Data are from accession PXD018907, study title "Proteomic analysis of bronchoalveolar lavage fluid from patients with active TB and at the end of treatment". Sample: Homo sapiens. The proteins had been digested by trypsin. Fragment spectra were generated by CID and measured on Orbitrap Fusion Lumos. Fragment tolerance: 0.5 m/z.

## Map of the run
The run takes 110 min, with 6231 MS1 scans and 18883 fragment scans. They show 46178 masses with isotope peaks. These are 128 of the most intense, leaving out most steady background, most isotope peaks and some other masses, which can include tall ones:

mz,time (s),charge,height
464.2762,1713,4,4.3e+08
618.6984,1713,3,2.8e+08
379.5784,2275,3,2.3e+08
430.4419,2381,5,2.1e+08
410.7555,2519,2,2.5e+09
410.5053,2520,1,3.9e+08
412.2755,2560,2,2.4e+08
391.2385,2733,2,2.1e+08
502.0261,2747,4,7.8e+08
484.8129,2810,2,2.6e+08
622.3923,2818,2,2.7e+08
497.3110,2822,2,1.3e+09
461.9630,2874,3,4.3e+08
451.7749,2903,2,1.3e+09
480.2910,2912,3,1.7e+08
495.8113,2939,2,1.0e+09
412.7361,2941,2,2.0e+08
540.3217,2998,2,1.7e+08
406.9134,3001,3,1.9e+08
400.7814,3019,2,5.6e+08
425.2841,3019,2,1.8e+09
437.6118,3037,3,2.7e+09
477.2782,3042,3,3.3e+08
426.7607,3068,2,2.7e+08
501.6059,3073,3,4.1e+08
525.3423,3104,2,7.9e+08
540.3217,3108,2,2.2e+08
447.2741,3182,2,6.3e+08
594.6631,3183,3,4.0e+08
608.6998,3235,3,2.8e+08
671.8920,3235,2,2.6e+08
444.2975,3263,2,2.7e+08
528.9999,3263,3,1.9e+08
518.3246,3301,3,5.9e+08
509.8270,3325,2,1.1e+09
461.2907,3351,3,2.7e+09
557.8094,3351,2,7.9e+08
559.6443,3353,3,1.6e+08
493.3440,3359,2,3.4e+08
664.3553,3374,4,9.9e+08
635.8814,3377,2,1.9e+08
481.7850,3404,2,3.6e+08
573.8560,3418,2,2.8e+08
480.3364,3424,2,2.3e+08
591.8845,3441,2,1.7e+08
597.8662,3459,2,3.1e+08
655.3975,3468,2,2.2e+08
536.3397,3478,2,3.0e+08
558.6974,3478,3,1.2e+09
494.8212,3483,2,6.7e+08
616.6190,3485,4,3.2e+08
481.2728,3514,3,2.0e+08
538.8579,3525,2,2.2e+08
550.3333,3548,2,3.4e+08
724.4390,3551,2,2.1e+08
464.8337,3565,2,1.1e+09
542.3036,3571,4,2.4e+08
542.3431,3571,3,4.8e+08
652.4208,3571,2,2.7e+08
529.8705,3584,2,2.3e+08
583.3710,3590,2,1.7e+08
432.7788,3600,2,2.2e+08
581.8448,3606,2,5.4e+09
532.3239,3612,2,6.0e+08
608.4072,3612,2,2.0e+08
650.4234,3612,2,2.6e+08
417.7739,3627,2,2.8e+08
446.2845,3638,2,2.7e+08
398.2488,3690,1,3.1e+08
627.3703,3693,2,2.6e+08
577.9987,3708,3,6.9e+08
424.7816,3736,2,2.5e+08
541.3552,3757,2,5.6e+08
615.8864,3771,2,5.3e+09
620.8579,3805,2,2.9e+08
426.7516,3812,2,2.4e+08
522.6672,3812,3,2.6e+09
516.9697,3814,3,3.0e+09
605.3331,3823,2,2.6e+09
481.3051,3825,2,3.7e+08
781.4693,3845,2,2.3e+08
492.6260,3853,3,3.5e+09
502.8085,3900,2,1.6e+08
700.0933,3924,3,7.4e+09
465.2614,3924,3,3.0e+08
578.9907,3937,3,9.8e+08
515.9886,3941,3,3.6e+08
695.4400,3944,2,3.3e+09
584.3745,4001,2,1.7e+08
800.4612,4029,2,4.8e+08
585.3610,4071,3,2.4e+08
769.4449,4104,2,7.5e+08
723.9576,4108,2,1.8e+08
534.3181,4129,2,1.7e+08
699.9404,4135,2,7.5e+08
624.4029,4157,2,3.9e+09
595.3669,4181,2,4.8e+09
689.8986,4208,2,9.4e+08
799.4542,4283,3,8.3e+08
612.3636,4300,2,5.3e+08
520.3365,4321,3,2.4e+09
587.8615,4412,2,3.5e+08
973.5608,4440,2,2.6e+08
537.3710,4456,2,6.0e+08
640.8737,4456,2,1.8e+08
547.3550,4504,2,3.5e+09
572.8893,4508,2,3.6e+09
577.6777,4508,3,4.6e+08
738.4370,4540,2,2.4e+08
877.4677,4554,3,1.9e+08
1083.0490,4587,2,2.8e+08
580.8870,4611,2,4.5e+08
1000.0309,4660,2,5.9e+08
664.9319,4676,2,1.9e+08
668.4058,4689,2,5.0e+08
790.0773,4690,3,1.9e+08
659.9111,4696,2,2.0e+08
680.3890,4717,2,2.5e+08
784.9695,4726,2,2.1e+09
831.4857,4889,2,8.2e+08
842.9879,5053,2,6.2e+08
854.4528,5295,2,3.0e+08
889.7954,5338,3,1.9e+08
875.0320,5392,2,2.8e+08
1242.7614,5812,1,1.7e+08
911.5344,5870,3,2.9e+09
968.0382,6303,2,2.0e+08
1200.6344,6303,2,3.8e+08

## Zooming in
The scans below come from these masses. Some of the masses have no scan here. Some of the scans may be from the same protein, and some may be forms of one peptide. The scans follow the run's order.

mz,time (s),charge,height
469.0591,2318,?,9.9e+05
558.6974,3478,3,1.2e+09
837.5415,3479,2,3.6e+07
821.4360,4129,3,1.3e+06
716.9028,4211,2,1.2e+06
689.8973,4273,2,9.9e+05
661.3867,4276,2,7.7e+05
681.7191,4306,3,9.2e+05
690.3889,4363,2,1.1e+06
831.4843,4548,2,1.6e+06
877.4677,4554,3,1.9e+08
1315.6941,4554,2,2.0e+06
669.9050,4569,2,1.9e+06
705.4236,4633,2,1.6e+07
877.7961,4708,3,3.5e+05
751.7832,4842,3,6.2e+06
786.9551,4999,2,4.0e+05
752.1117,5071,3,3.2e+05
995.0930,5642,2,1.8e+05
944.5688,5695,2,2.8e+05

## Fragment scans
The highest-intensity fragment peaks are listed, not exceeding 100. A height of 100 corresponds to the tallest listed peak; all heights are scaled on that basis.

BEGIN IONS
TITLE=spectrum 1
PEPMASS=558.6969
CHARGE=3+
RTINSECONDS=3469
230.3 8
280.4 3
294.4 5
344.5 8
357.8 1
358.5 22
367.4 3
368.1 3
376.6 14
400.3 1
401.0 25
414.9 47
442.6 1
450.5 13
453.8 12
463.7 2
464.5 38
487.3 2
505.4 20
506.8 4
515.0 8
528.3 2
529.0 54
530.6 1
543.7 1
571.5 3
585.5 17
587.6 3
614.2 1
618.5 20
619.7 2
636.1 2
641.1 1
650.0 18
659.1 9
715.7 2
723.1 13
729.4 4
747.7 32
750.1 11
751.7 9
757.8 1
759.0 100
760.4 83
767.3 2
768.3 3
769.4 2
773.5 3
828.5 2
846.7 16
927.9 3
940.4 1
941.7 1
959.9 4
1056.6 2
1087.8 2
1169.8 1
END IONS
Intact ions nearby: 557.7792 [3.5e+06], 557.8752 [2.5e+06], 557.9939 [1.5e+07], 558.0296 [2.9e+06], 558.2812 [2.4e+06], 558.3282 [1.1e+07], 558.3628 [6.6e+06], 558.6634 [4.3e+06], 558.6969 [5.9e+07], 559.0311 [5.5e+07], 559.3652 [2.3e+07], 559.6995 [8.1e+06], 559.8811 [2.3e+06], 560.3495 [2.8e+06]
Call: [TMT6plex]-K[TMT6plex]QLVEIEK[TMT6plex] [confident, 99%]
Protein: Haptoglobin (HP, P00738) (or a close relative)
Fragment ions: 294.4 b1^2, 358.5 y1-H2O or b2^2, 376.6 y1, 414.9 b3^2, 464.5 b4^2, 505.4 y2, 529.0 b5^2, 585.5 b6^2, 587.6 b1, 618.5 y3, 619.7 y3 13C, 650.0 b7^2, 747.7 y4, 846.7 y5, 927.9 b4, 959.9 y6, 1056.6 b5

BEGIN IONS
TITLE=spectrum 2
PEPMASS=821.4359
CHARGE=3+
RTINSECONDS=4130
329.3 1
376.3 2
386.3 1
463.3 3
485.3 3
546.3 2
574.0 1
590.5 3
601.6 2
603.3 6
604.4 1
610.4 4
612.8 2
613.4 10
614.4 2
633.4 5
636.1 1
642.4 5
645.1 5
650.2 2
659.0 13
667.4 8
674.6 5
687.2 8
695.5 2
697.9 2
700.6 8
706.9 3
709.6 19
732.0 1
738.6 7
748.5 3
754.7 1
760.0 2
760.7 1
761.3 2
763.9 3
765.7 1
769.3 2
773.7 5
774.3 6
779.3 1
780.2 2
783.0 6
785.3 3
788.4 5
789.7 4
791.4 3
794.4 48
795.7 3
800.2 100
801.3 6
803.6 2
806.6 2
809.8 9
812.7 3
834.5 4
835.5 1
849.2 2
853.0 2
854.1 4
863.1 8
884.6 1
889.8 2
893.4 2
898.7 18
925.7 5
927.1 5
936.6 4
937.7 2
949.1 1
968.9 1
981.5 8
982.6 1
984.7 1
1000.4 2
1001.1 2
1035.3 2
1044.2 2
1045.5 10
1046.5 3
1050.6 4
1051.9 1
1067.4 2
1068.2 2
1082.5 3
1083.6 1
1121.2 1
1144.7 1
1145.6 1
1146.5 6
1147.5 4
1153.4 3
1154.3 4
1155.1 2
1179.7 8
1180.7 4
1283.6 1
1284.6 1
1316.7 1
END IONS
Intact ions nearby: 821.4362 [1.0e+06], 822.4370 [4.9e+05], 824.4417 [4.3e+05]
Call: [TMT6plex]-VGVQPILNEHTFC[Carbamidomethyl]AGM[Oxidation]SK[TMT6plex] [confident, 99%]
Protein: Haptoglobin (HP, P00738)
Fragment ions: 376.3 y1, 463.3 y2, 485.3 b3, 590.5 b9^2, 610.4 y3, 613.4 b4, 614.4 b4 13C, 642.4 y9^2, 659.0 b10^2, 667.4 y4, 687.2 y16-H2O^3, 700.6 b11-H2O^2, 706.9 y10^2, 709.6 b11^2, 763.9 y11^2, 783.0 b12^2, 863.1 b13^2, 898.7 b14^2, 925.7 y14^2, 927.1 b15^2, 936.6 b7, 937.7 b7 13C, 1044.2 b17^2, 1045.5 y7, 1046.5 y7 13C, 1050.6 b8, 1146.5 y8, 1147.5 y8 13C, 1179.7 b9, 1180.7 b9 13C

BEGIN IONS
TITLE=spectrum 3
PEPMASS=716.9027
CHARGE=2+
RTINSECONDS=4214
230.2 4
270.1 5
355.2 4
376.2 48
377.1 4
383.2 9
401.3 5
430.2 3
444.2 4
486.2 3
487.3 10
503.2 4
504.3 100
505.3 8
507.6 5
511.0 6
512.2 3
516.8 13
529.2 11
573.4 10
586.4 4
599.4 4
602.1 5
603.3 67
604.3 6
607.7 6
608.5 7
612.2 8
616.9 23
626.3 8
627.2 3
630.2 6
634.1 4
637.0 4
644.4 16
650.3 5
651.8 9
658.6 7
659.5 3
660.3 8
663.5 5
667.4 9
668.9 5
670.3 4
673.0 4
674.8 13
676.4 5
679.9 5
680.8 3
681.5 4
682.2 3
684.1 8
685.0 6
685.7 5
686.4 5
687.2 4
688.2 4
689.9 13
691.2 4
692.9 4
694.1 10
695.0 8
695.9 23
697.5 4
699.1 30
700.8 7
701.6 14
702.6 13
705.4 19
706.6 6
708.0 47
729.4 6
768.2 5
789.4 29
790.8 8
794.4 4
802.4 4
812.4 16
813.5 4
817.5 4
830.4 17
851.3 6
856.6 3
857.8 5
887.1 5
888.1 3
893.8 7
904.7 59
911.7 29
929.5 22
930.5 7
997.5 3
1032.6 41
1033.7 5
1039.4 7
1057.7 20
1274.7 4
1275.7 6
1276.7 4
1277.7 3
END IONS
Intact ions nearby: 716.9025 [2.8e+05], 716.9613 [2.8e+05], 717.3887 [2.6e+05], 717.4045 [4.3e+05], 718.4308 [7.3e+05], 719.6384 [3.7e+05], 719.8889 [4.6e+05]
Call: VTSIQDWVQK[TMT6plex] [confident, 99%]
Protein: Haptoglobin (HP, P00738)
Fragment ions: 270.1 b3-H2O, 376.2 y1, 377.1 y1 13C, 383.2 b4-H2O, 401.3 b4, 487.3 y2-NH3, 504.3 y2, 505.3 y2 13C, 516.8 y6^2, 529.2 b5, 573.4 y7^2, 586.4 y3-NH3, 603.3 y3, 604.3 y3 13C, 616.9 y8^2, 626.3 b6-H2O, 644.4 b6, 667.4 y9^2, 708.0 prec-H2O^2, 789.4 y4, 812.4 b7-H2O, 813.5 b7-H2O 13C, 830.4 b7, 904.7 y5, 929.5 b8, 930.5 b8 13C, 1032.6 y6, 1033.7 y6 13C, 1039.4 b9-H2O, 1057.7 b9

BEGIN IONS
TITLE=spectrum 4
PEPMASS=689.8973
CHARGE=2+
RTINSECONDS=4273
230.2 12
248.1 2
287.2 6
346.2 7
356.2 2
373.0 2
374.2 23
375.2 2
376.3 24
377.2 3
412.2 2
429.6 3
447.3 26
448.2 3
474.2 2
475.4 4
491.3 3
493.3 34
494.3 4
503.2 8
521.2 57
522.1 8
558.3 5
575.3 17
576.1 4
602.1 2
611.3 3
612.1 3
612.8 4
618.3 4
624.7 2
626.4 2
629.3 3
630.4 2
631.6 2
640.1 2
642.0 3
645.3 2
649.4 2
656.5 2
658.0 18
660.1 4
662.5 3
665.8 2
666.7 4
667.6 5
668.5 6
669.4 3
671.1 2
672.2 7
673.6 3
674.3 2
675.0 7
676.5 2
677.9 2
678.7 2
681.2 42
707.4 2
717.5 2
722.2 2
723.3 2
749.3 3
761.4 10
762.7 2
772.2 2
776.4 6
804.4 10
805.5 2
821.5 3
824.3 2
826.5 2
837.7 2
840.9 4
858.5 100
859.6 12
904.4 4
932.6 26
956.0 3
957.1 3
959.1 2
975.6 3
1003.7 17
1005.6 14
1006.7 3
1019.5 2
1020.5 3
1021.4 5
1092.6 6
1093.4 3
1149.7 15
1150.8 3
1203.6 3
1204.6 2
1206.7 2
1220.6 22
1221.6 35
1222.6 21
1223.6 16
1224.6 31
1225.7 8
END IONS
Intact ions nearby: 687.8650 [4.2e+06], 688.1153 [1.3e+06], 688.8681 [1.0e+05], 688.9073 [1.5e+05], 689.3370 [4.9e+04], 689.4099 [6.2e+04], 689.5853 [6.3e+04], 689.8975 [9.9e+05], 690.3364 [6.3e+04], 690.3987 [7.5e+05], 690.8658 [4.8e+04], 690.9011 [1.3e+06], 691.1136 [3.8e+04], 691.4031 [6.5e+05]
Call: [TMT6plex]-GSFPWQAK[TMT6plex] [confident, 99%]
Protein: Haptoglobin (HP, P00738) (or a close relative)
Fragment ions: 287.2 b1, 346.2 a2, 356.2 b2-H2O, 374.2 b2, 375.2 b2 13C, 376.3 y1, 377.2 y1 13C, 447.3 y2, 448.2 y2 13C, 493.3 a3, 503.2 b3-H2O or y6^2, 521.2 b3, 522.1 b3 13C, 558.3 y3-NH3, 575.3 y3, 576.1 y3 13C, 618.3 b4, 681.2 prec-H2O^2, 761.4 y4, 776.4 a5, 804.4 b5, 805.5 b5 13C, 858.5 y5, 859.6 y5 13C, 932.6 b6, 1005.6 y6, 1006.7 y6 13C, 1092.6 y7, 1093.4 y7 13C

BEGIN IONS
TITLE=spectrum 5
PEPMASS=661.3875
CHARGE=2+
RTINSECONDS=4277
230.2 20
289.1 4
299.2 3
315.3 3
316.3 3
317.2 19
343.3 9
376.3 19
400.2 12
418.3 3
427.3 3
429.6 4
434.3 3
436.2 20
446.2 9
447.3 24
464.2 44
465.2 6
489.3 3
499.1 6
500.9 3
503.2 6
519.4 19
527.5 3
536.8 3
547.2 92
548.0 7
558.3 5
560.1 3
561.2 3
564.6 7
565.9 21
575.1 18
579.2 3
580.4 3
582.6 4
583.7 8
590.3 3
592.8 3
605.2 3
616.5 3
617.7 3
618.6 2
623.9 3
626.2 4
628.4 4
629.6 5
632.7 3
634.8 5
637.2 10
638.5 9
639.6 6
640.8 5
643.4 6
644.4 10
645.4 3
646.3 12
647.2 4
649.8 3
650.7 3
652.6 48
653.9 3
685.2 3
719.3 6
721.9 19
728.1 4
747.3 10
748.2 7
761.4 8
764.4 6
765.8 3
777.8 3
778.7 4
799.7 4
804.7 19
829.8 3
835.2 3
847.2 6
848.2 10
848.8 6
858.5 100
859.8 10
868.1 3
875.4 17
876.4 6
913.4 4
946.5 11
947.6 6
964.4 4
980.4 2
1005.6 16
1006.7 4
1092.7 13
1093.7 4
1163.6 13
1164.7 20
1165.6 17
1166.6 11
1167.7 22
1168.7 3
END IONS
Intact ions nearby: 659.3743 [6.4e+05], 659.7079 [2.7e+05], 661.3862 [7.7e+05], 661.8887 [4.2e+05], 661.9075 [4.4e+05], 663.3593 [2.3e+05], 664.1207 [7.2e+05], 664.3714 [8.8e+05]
Relative to scan 4, this peptide measures about 57.02 Da lighter. Recurring here: that scan's y1, y2, y4, y5 and y6. Moved by the same mass: that scan's b2 to 317.2 (b1 here), b3 to 464.2 (b2 here), b4 to 561.2 (b3 here), b5 to 747.3 (b4 here), b6 to 875.4 (b5 here).
Call: [TMT6plex]-SFPWQAK[TMT6plex] [confident, 99%]
Protein: Haptoglobin (HP, P00738) (or a close relative)
Fragment ions: 289.1 a1, 317.2 b1, 376.3 y1, 436.2 a2, 446.2 b2-H2O, 447.3 y2, 464.2 b2, 465.2 b2 13C, 561.2 b3, 652.6 prec-H2O^2, 747.3 b4, 761.4 y4, 858.5 y5, 875.4 b5, 876.4 b5 13C, 946.5 b6, 947.6 b6 13C, 1005.6 y6, 1006.7 y6 13C

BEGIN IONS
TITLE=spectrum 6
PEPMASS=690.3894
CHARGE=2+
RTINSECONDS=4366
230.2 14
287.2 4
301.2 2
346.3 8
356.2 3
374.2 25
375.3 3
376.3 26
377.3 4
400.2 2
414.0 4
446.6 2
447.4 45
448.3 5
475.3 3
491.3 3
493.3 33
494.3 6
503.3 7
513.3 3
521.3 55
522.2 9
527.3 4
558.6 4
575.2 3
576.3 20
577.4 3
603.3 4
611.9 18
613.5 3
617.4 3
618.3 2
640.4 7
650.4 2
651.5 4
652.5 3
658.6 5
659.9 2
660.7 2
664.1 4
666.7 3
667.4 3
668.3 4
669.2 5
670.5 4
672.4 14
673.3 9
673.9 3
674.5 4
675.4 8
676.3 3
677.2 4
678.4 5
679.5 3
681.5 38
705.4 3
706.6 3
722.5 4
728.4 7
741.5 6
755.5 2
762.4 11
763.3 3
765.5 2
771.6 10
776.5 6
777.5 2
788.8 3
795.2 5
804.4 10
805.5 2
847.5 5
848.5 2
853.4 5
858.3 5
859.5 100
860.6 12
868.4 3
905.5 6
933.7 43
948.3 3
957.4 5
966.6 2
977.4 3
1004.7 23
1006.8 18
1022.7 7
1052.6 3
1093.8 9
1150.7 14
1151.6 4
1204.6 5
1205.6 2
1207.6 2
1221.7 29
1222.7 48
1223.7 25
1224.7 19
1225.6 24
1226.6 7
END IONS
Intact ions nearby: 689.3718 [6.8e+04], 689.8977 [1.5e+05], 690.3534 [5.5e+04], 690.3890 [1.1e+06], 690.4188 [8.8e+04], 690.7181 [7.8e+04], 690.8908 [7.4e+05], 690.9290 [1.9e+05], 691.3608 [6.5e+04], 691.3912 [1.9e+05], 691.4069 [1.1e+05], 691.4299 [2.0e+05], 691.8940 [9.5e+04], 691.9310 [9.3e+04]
Relative to scan 4, the neutral mass is about 0.98 Da heavier. Shared peaks include scan 4's b1, b2, b3, b5, y1 and y2.
Call: [TMT6plex]-GSFPWQ[Deamidated]AK[TMT6plex] [confident, 99%]
Protein: Haptoglobin (HP, P00738) (or a close relative)
Fragment ions: 287.2 b1, 346.3 a2, 356.2 b2-H2O, 374.2 b2, 375.3 b2 13C, 376.3 y1, 377.3 y1 13C, 447.4 y2, 448.3 y2 13C, 493.3 a3, 503.3 b3-H2O, 521.3 b3, 522.2 b3 13C, 576.3 y3, 577.4 y3 13C, 681.5 prec-H2O^2, 762.4 y4, 763.3 y4 13C, 804.4 b5, 805.5 b5 13C, 859.5 y5, 860.6 y5 13C, 933.7 b6, 1004.7 b7, 1006.8 y6, 1093.8 y7

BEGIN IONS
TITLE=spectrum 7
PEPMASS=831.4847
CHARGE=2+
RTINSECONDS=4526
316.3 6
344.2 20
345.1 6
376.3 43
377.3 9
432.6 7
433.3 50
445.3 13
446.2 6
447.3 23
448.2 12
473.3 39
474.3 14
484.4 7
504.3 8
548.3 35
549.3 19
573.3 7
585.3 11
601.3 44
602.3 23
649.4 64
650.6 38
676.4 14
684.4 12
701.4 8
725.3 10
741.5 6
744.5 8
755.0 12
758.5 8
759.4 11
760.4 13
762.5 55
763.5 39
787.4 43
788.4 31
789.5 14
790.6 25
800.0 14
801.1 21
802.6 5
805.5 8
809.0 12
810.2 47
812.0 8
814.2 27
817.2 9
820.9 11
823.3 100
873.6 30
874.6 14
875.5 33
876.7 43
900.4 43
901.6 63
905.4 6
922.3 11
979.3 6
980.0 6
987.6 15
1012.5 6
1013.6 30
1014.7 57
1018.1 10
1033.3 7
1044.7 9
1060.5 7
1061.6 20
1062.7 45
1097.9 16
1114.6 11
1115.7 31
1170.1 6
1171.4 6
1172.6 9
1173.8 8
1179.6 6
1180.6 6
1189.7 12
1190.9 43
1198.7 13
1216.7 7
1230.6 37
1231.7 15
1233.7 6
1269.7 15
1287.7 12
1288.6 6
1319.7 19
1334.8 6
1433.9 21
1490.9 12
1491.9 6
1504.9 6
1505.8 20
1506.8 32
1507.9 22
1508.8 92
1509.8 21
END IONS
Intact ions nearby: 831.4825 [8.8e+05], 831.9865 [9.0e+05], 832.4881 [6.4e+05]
Call: [TMT6plex]-NEQWLLTTAK[TMT6plex] [confident, 99%]
Protein: Haptoglobin (HP, P00738) (or a close relative)
Fragment ions: 316.3 a1, 344.2 b1, 376.3 y1, 377.3 y1 13C, 445.3 a2, 447.3 y2, 473.3 b2, 474.3 b2 13C, 548.3 y3, 573.3 a3, 601.3 b3, 602.3 b3 13C, 649.4 y4, 744.5 y5-H2O, 759.4 a4, 762.5 y5, 787.4 b4, 823.3 prec-NH3^2, 875.5 y6, 900.4 b5, 1013.6 b6, 1061.6 y7, 1114.6 b7, 1189.7 y8, 1198.7 b8-NH3, 1269.7 b9-NH3

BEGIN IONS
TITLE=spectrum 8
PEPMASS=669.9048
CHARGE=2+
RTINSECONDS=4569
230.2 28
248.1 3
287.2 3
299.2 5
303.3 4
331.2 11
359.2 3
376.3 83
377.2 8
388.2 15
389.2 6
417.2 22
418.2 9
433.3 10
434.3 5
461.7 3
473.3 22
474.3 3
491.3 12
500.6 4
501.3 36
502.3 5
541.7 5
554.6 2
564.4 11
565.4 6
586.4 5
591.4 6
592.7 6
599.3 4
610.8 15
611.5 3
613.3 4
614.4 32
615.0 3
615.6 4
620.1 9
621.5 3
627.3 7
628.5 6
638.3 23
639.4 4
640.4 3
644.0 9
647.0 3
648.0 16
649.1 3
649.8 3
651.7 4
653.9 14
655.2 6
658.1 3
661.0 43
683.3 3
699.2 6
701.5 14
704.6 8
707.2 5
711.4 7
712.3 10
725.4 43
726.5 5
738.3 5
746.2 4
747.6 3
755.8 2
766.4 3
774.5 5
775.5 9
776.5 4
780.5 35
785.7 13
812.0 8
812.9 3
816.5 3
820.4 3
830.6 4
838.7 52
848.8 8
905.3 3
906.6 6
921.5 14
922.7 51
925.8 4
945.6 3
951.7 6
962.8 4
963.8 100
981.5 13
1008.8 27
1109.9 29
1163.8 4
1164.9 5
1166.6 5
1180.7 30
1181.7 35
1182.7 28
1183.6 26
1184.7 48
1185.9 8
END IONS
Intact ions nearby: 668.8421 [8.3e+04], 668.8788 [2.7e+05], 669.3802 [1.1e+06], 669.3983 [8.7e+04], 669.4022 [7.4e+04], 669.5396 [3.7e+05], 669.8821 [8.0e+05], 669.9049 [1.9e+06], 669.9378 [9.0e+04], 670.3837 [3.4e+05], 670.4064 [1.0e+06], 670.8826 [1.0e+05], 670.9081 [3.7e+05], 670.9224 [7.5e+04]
Call: [TMT6plex]-TGILSFDK[TMT6plex] [confident, 99%]
Protein: Haptoglobin (HP, P00738)
Fragment ions: 303.3 a1, 331.2 b1, 359.2 y1-NH3, 376.3 y1, 377.2 y1 13C, 388.2 b2, 473.3 a3 or y2-H2O, 491.3 y2, 501.3 b3, 502.3 b3 13C, 614.4 b4, 638.3 y3, 639.4 y3 13C, 661.0 prec-H2O^2, 701.5 b5, 725.4 y4, 726.5 y4 13C, 830.6 b6-H2O, 838.7 y5, 945.6 b7-H2O, 951.7 y6, 963.8 b7, 1008.8 y7

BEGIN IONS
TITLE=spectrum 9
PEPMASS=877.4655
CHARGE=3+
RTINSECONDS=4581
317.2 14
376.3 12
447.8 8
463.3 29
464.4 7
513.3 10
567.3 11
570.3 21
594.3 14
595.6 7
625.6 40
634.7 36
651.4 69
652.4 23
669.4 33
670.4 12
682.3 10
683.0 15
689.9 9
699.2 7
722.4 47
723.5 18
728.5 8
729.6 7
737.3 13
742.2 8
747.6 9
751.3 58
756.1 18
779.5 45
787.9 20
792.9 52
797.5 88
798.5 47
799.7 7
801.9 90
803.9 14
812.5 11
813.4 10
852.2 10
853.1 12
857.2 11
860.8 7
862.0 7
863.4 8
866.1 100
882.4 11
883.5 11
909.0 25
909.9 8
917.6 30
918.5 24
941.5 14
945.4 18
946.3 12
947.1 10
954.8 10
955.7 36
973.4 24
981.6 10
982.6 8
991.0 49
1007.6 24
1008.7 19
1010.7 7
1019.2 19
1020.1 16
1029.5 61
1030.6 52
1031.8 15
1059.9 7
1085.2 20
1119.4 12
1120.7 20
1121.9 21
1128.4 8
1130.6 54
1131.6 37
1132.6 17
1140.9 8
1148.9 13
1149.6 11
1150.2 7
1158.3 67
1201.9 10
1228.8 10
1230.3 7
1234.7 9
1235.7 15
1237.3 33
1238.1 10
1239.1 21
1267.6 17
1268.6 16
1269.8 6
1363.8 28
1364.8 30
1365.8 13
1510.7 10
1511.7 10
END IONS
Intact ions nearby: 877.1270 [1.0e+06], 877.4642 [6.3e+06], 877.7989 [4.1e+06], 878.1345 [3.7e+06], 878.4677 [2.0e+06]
Relative to scan 2, this peptide measures about 168.09 Da heavier. Recurring here: that scan's y1 and y2. Shifted by that mass, divided by the ion's charge: scan 2's b17^2 to 1128.4 (b19^2 here).
Call: [TMT6plex]-SPVGVQPILNEHTFC[Carbamidomethyl]AGMSK[TMT6plex] [confident, 99%]
Protein: Haptoglobin (HP, P00738)
Fragment ions: 317.2 b1, 376.3 y1, 447.8 b7^2, 463.3 y2, 464.4 y2 13C, 513.3 b3, 570.3 b4, 594.3 y3, 651.4 y4, 652.4 y4 13C, 669.4 b5, 670.4 b5 13C, 689.9 y10-H2O^2, 722.4 y5, 723.5 y5 13C, 751.3 b12^2, 756.1 y11^2, 797.5 b6, 798.5 b6 13C, 801.9 b13^2, 812.5 y12^2, 866.1 b14-H2O^2, 882.4 y6, 917.6 y14^2, 981.6 y15^2 or b16-H2O^2, 1007.6 b8, 1008.7 b8 13C, 1019.2 b17^2, 1029.5 y7, 1059.9 y17^2, 1120.7 b9, 1128.4 b19^2, 1130.6 y8, 1131.6 y8 13C, 1234.7 b10, 1267.6 y9, 1268.6 y9 13C, 1363.8 b11, 1510.7 y11, 1511.7 y11 13C

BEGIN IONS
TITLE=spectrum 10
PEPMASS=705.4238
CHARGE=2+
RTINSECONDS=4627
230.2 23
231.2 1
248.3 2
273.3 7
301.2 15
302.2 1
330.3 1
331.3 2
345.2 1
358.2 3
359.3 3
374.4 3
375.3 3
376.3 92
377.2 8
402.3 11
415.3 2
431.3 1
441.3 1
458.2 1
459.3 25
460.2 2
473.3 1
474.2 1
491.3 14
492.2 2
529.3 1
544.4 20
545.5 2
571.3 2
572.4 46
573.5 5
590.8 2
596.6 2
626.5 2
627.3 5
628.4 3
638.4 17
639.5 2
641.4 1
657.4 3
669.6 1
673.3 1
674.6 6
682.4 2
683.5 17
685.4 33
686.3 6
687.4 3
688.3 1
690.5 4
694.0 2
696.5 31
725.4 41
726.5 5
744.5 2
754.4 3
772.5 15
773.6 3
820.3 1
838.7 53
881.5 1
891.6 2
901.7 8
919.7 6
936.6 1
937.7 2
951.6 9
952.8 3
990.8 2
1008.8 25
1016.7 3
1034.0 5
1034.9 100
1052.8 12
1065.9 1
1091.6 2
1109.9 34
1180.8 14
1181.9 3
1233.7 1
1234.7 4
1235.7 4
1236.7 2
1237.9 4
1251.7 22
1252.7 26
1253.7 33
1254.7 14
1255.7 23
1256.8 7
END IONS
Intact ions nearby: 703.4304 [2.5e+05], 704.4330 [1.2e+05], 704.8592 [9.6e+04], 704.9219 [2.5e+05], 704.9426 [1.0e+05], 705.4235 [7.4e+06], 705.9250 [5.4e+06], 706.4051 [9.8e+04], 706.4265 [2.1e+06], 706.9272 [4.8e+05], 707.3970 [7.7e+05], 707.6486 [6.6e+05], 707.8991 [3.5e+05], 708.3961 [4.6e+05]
Compared with scan 8, this peptide measures about 71.04 Da heavier. Recurring here: that scan's y1, y2, y3, y4, y5, y6 and y7. Moved by the same mass: that scan's b1 to 402.3 (b2 here), b2 to 459.3 (b3 here), b3 to 572.4 (b4 here), b4 to 685.4 (b5 here), b5 to 772.5 (b6 here).
Call: [TMT6plex]-ATGILSFDK[TMT6plex] [confident, 99%]
Protein: Haptoglobin (HP, P00738)
Fragment ions: 273.3 a1, 301.2 b1, 358.2 y1-H2O, 374.4 a2, 376.3 y1, 377.2 y1 13C, 402.3 b2, 459.3 b3, 460.2 b3 13C, 491.3 y2, 492.2 y2 13C, 544.4 a4, 572.4 b4, 573.5 b4 13C, 638.4 y3, 639.5 y3 13C, 657.4 a5, 685.4 b5, 686.3 b5 13C, 696.5 prec-H2O^2, 725.4 y4, 726.5 y4 13C, 754.4 b6-H2O, 772.5 b6, 773.6 b6 13C, 838.7 y5, 919.7 b7, 951.6 y6, 952.8 y6 13C, 1008.8 y7, 1016.7 b8-H2O

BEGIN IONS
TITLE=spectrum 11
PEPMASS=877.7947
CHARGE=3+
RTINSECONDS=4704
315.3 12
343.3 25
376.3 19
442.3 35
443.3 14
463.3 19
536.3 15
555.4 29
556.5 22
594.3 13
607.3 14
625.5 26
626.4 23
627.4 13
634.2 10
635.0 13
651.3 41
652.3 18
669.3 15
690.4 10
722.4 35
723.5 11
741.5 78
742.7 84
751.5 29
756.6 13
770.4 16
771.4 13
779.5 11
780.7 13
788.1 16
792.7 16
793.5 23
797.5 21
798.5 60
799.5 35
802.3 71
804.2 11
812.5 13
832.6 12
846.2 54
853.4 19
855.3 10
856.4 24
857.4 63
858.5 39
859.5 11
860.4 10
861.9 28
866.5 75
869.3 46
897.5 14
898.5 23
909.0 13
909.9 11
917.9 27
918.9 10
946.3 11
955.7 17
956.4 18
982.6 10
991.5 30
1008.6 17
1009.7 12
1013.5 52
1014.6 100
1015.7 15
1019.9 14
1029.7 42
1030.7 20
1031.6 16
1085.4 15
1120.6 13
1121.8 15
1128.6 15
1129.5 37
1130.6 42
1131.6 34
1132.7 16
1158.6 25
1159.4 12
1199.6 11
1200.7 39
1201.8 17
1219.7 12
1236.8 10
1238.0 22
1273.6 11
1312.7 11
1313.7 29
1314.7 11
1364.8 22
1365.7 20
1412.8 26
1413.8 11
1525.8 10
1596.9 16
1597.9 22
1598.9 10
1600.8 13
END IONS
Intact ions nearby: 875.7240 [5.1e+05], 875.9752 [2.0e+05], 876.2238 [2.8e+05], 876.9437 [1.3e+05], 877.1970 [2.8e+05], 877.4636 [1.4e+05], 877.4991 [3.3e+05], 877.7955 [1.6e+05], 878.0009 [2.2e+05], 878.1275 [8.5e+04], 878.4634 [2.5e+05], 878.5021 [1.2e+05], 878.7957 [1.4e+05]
Against scan 9, the neutral mass is about 0.99 Da heavier. The peaks in common include that scan's y1, y2, y3, y4, y5, y7, y8 and y14^2.
Call: [TMT6plex]-SPVGVQPILN[Deamidated]EHTFC[Carbamidomethyl]AGMSK[TMT6plex] [leaning, 80%]; else [TMT6plex]-SPVGVQ[Deamidated]PILNEHTFC[Carbamidomethyl]AGMSK[TMT6plex] [doubtful, 10%]
Protein: Haptoglobin (HP, P00738)
Fragment ions (first sequence): 376.3 y1, 463.3 y2, 594.3 y3, 651.3 y4, 652.3 y4 13C, 669.3 b5, 722.4 y5, 723.5 y5 13C, 742.7 b12-H2O^2, 751.5 b12^2, 756.6 y11^2, 779.5 b6-H2O, 797.5 b6, 802.3 b13^2, 866.5 b14-H2O^2 or a7, 869.3 y13^2, 917.9 y14^2, 955.7 b15^2, 991.5 b16^2, 1019.9 b17^2, 1029.7 y7, 1030.7 y7 13C, 1085.4 b18^2, 1128.6 b19^2, 1130.6 y8, 1131.6 y8 13C, 1364.8 b11, 1365.7 b11 13C

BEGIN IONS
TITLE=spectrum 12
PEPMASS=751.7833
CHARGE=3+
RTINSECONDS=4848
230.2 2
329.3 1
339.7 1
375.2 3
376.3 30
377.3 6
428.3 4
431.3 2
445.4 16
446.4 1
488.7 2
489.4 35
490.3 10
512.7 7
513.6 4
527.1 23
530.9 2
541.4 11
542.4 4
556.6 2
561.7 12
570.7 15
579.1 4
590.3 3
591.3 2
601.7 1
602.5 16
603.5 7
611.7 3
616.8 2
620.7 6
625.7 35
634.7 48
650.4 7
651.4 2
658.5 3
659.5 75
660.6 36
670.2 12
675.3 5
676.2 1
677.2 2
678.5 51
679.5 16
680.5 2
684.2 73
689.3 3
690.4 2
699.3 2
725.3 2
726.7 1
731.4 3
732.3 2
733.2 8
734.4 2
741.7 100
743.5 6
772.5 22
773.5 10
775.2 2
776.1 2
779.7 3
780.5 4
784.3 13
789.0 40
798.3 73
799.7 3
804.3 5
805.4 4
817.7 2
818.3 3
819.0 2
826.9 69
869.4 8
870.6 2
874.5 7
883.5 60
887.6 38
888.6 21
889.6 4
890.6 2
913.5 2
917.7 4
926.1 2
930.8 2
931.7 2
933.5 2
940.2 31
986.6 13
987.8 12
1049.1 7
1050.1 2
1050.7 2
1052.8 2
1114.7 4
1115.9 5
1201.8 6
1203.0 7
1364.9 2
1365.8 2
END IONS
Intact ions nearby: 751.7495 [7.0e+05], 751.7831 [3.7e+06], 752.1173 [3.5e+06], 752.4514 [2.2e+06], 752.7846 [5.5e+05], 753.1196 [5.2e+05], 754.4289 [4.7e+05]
Call: [TMT6plex]-VVLHPNYSQVDIGLIK[TMT6plex] [confident, 99%]
Protein: Haptoglobin (HP, P00738)
Fragment ions: 329.3 b1, 376.3 y1, 377.3 y1 13C, 428.3 b2, 445.4 b6^2, 489.4 y2, 490.3 y2 13C, 527.1 b7^2, 541.4 b3, 542.4 b3 13C, 561.7 b8-H2O^2 or b8-NH3^2, 570.7 b8^2, 602.5 y3, 603.5 y3 13C, 634.7 b9^2, 650.4 a4, 659.5 y4, 660.6 y4 13C, 678.5 b4, 679.5 b4 13C, 684.2 b10^2, 741.7 b11^2, 772.5 y5, 773.5 y5 13C, 798.3 b12^2, 826.9 b13^2, 883.5 b14^2, 887.6 y6, 888.6 y6 13C, 913.5 y14^2, 986.6 y7, 1114.7 y8, 1201.8 y9, 1364.9 y10, 1365.8 y10 13C

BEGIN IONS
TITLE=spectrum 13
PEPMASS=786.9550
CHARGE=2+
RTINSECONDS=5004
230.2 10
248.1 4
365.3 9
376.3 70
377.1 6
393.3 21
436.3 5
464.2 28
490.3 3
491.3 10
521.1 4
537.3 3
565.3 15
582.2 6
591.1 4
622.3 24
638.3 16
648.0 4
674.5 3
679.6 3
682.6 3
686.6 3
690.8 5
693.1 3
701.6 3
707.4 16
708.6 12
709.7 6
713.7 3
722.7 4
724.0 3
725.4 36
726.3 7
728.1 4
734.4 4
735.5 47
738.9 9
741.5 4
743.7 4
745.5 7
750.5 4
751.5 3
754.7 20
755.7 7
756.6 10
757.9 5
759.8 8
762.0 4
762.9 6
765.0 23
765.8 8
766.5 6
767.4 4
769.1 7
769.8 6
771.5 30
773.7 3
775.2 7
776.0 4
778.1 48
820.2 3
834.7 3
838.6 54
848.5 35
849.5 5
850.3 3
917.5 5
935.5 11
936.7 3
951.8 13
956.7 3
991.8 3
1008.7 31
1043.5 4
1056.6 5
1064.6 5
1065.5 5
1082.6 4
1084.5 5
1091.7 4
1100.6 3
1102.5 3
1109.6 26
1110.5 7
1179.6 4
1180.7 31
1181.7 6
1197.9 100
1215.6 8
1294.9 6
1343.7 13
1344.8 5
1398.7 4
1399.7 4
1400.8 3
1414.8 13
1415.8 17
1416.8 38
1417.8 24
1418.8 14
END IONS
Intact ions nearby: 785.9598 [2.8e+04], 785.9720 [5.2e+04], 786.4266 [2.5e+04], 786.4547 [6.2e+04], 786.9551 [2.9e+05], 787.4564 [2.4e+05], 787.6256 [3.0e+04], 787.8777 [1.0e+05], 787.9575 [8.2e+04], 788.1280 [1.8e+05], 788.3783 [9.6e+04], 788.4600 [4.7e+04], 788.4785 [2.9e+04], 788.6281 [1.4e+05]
Against scan 10, the neutral mass is about 163.06 Da heavier. Shared peaks include that scan's y1, y2, y3, y4, y5, y6 and y7. Shifted by that mass: scan 10's b1 to 464.2 (b2 here), b2 to 565.3 (b3 here), b3 to 622.3 (b4 here), b4 to 735.5 (b5 here), b5 to 848.5 (b6 here).
Call: [TMT6plex]-YATGILSFDK[TMT6plex] [confident, 99%]
Protein: Haptoglobin (HP, P00738)
Fragment ions: 365.3 a1, 376.3 y1, 377.1 y1 13C, 393.3 b1, 436.3 a2, 464.2 b2, 491.3 y2, 537.3 a3, 565.3 b3, 622.3 b4, 638.3 y3, 707.4 y4-H2O or a5, 725.4 y4, 726.3 y4 13C, 735.5 b5, 778.1 prec-H2O^2, 838.6 y5, 848.5 b6, 849.5 b6 13C, 917.5 b7-H2O, 935.5 b7, 951.8 y6, 1008.7 y7, 1064.6 b8-H2O, 1082.6 b8, 1091.7 y8-H2O, 1109.6 y8, 1110.5 y8 13C, 1179.6 b9-H2O, 1180.7 y9, 1181.7 y9 13C, 1197.9 b9

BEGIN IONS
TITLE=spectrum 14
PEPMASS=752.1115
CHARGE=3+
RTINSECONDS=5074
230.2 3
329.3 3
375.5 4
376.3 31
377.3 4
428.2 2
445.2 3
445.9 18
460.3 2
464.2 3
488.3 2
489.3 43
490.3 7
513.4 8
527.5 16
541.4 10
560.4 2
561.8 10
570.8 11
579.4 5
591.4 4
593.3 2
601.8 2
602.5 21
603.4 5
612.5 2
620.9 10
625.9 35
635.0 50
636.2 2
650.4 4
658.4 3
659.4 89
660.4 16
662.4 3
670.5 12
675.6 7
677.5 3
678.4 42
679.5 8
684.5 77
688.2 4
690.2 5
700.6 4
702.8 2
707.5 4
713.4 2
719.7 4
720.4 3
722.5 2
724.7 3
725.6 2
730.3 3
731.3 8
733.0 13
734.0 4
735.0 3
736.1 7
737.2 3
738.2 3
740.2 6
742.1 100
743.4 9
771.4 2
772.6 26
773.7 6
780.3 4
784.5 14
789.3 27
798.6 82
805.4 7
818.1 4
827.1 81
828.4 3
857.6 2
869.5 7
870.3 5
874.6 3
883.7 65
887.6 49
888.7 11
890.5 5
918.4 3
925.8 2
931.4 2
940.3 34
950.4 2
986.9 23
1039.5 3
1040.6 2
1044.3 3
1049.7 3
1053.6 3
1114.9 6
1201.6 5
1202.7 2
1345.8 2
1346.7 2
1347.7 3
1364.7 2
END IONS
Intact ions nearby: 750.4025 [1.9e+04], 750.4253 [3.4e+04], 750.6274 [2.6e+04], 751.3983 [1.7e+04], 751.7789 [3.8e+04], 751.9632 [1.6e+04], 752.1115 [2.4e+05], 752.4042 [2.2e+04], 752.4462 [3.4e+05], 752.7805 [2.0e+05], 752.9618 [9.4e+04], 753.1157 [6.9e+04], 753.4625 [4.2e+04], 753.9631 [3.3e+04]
Relative to scan 12, this peptide measures about 0.98 Da heavier. Recurring here: that scan's b14^2, y1, y2, y3, y4, y5, y6 and y10.
Call: [TMT6plex]-VVLHPN[Deamidated]YSQVDIGLIK[TMT6plex] [fairly confident, 95%]
Protein: Haptoglobin (HP, P00738)
Fragment ions: 329.3 b1, 376.3 y1, 377.3 y1 13C, 428.2 b2, 445.9 b6^2, 489.3 y2, 490.3 y2 13C, 513.4 a3, 527.5 b7^2, 541.4 b3, 561.8 b8-H2O^2, 570.8 b8^2, 602.5 y3, 603.4 y3 13C, 625.9 b9-H2O^2, 635.0 b9^2, 659.4 y4, 678.4 b4, 679.5 b4 13C, 684.5 b10^2, 733.0 b11-H2O^2, 742.1 b11^2, 772.6 y5, 773.7 y5 13C, 789.3 y12^2 or b12-H2O^2, 798.6 b12^2, 827.1 b13^2, 857.6 y13^2, 883.7 b14^2, 887.6 y6, 888.7 y6 13C, 890.5 b6, 940.3 b15^2, 1053.6 b7, 1364.7 y10

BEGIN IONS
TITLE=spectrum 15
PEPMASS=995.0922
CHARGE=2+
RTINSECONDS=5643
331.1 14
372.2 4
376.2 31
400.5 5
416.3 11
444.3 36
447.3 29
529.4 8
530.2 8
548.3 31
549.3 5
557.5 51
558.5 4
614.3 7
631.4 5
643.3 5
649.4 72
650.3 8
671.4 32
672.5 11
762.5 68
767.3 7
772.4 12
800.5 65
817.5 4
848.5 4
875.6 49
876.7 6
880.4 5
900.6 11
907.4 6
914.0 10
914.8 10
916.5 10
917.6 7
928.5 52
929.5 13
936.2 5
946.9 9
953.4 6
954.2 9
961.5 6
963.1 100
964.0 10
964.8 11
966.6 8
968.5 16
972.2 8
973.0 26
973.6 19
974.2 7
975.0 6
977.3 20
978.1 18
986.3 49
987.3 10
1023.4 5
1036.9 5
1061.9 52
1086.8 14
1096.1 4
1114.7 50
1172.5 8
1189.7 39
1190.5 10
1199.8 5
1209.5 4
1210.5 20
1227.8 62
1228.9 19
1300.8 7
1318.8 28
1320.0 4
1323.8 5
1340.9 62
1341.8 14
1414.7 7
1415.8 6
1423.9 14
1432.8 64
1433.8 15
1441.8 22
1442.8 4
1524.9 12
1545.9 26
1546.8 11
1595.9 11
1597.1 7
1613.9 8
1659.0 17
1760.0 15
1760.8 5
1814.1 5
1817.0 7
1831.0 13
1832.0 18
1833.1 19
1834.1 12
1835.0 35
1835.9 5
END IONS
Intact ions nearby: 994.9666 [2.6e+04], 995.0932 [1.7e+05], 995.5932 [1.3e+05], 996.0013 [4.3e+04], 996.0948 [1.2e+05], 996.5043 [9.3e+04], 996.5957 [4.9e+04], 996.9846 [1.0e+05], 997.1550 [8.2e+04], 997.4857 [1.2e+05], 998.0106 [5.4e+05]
Compared with scan 7, this peptide measures about 327.22 Da heavier. Shared peaks include scan 7's y1, y2, y3, y4, y5, y6, y7 and y8. Shifted by that mass: scan 7's b1 to 671.4 (b4 here), b2 to 800.5 (b5 here), b3 to 928.5 (b6 here), b4 to 1114.7 (b7 here), b5 to 1227.8 (b8 here).
Call: [TMT6plex]-TLINEQWLLTTAK[TMT6plex] [confident, 99%]
Protein: Haptoglobin (HP, P00738) (or a close relative)
Fragment ions: 331.1 b1, 376.2 y1, 416.3 a2, 444.3 b2, 447.3 y2, 529.4 a3, 548.3 y3, 549.3 y3 13C, 557.5 b3, 558.5 b3 13C, 631.4 y4-H2O, 649.4 y4, 650.3 y4 13C, 671.4 b4, 672.5 b4 13C, 762.5 y5, 772.4 a5, 800.5 b5, 875.6 y6, 876.7 y6 13C, 928.5 b6, 929.5 b6 13C, 986.3 prec-H2O^2, 1061.9 y7, 1114.7 b7, 1189.7 y8, 1199.8 a8, 1227.8 b8, 1228.9 b8 13C, 1300.8 y9-H2O, 1318.8 y9, 1323.8 b9-NH3, 1340.9 b9, 1341.8 b9 13C, 1414.7 y10-H2O, 1432.8 y10, 1433.8 y10 13C, 1441.8 b10, 1442.8 b10 13C, 1524.9 b11-H2O, 1545.9 y11, 1546.8 y11 13C, 1595.9 b12-H2O, 1597.1 b12-H2O 13C, 1613.9 b12, 1659.0 y12

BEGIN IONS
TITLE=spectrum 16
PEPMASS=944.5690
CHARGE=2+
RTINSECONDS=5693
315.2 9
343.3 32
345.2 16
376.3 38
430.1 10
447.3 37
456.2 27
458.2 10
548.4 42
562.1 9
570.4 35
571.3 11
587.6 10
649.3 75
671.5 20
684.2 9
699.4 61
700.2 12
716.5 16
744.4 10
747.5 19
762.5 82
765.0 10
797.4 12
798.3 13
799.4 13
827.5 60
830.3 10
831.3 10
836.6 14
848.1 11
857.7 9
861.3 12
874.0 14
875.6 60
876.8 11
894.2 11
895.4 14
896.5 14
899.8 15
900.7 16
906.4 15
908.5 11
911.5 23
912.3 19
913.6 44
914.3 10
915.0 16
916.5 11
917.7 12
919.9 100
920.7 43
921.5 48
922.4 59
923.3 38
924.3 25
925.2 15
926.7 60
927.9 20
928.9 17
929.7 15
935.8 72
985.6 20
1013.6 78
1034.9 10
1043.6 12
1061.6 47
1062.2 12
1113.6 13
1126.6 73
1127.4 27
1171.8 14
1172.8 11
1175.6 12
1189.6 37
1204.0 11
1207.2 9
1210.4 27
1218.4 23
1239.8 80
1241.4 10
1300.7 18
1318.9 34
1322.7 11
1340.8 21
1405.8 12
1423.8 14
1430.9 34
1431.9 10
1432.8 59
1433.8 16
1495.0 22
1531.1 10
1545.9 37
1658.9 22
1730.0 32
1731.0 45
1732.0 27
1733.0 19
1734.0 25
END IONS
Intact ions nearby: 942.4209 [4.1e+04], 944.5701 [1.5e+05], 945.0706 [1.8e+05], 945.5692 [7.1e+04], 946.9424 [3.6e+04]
Relative to scan 15, this peptide measures about 101.05 Da lighter. Shared peaks include scan 15's y4, y5, y6, y7, y8, y9, y10 and y11. Shifted by that mass: scan 15's b2 to 343.3 (b1 here), b3 to 456.2 (b2 here), b4 to 570.4 (b3 here), b5 to 699.4 (b4 here), b6 to 827.5 (b5 here).
Call: [TMT6plex]-LINEQWLLTTAK[TMT6plex] [confident, 99%]
Protein: Haptoglobin (HP, P00738) (or a close relative)
Fragment ions: 315.2 a1, 343.3 b1, 376.3 y1, 447.3 y2, 456.2 b2, 548.4 y3, 570.4 b3, 571.3 b3 13C, 649.3 y4, 699.4 b4, 700.2 b4 13C, 762.5 y5, 827.5 b5, 875.6 y6, 935.8 prec-H2O^2, 985.6 a6, 1013.6 b6, 1061.6 y7, 1126.6 b7, 1127.4 b7 13C, 1189.6 y8, 1239.8 b8, 1318.9 y9, 1322.7 b9-H2O, 1340.8 b9, 1423.8 b10-H2O, 1432.8 y10, 1433.8 y10 13C, 1545.9 y11

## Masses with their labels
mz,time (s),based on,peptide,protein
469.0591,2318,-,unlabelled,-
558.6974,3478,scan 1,[TMT6plex]-K[TMT6plex]QLVEIEK[TMT6plex],HP (or a close relative)
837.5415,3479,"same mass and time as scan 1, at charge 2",[TMT6plex]-K[TMT6plex]QLVEIEK[TMT6plex],HP (or a close relative)
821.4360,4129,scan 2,[TMT6plex]-VGVQPILNEHTFC[Carbamidomethyl]AGM[Oxidation]SK[TMT6plex],HP
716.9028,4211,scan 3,VTSIQDWVQK[TMT6plex],HP
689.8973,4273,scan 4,[TMT6plex]-GSFPWQAK[TMT6plex],HP (or a close relative)
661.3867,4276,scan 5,[TMT6plex]-SFPWQAK[TMT6plex],HP (or a close relative)
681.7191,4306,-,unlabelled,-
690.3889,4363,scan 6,[TMT6plex]-GSFPWQ[Deamidated]AK[TMT6plex],HP (or a close relative)
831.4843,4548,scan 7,[TMT6plex]-NEQWLLTTAK[TMT6plex],HP (or a close relative)
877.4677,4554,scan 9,[TMT6plex]-SPVGVQPILNEHTFC[Carbamidomethyl]AGMSK[TMT6plex],HP
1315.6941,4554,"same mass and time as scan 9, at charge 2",[TMT6plex]-SPVGVQPILNEHTFC[Carbamidomethyl]AGMSK[TMT6plex],HP
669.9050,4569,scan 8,[TMT6plex]-TGILSFDK[TMT6plex],HP
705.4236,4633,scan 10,[TMT6plex]-ATGILSFDK[TMT6plex],HP
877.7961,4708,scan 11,[TMT6plex]-SPVGVQPILN[Deamidated]EHTFC[Carbamidomethyl]AGMSK[TMT6plex] (site uncertain),HP
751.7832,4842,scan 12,[TMT6plex]-VVLHPNYSQVDIGLIK[TMT6plex],HP
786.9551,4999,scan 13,[TMT6plex]-YATGILSFDK[TMT6plex],HP
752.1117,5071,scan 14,[TMT6plex]-VVLHPN[Deamidated]YSQVDIGLIK[TMT6plex],HP
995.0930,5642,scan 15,[TMT6plex]-TLINEQWLLTTAK[TMT6plex],HP (or a close relative)
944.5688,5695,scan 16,[TMT6plex]-LINEQWLLTTAK[TMT6plex],HP (or a close relative)

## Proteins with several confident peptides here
- Scans 1, 2, 3, 4, 5, 6, 7, 8, 9, 10, 11, 12, 13, 14, 15 and 16: 13 peptides of Haptoglobin (HP, P00738). These scans cover residues 171-178, 190-202, 228-251, 326-345, 370-379 and 392-401 of its 406 residues. 6 of the peptides could also come from a close relative.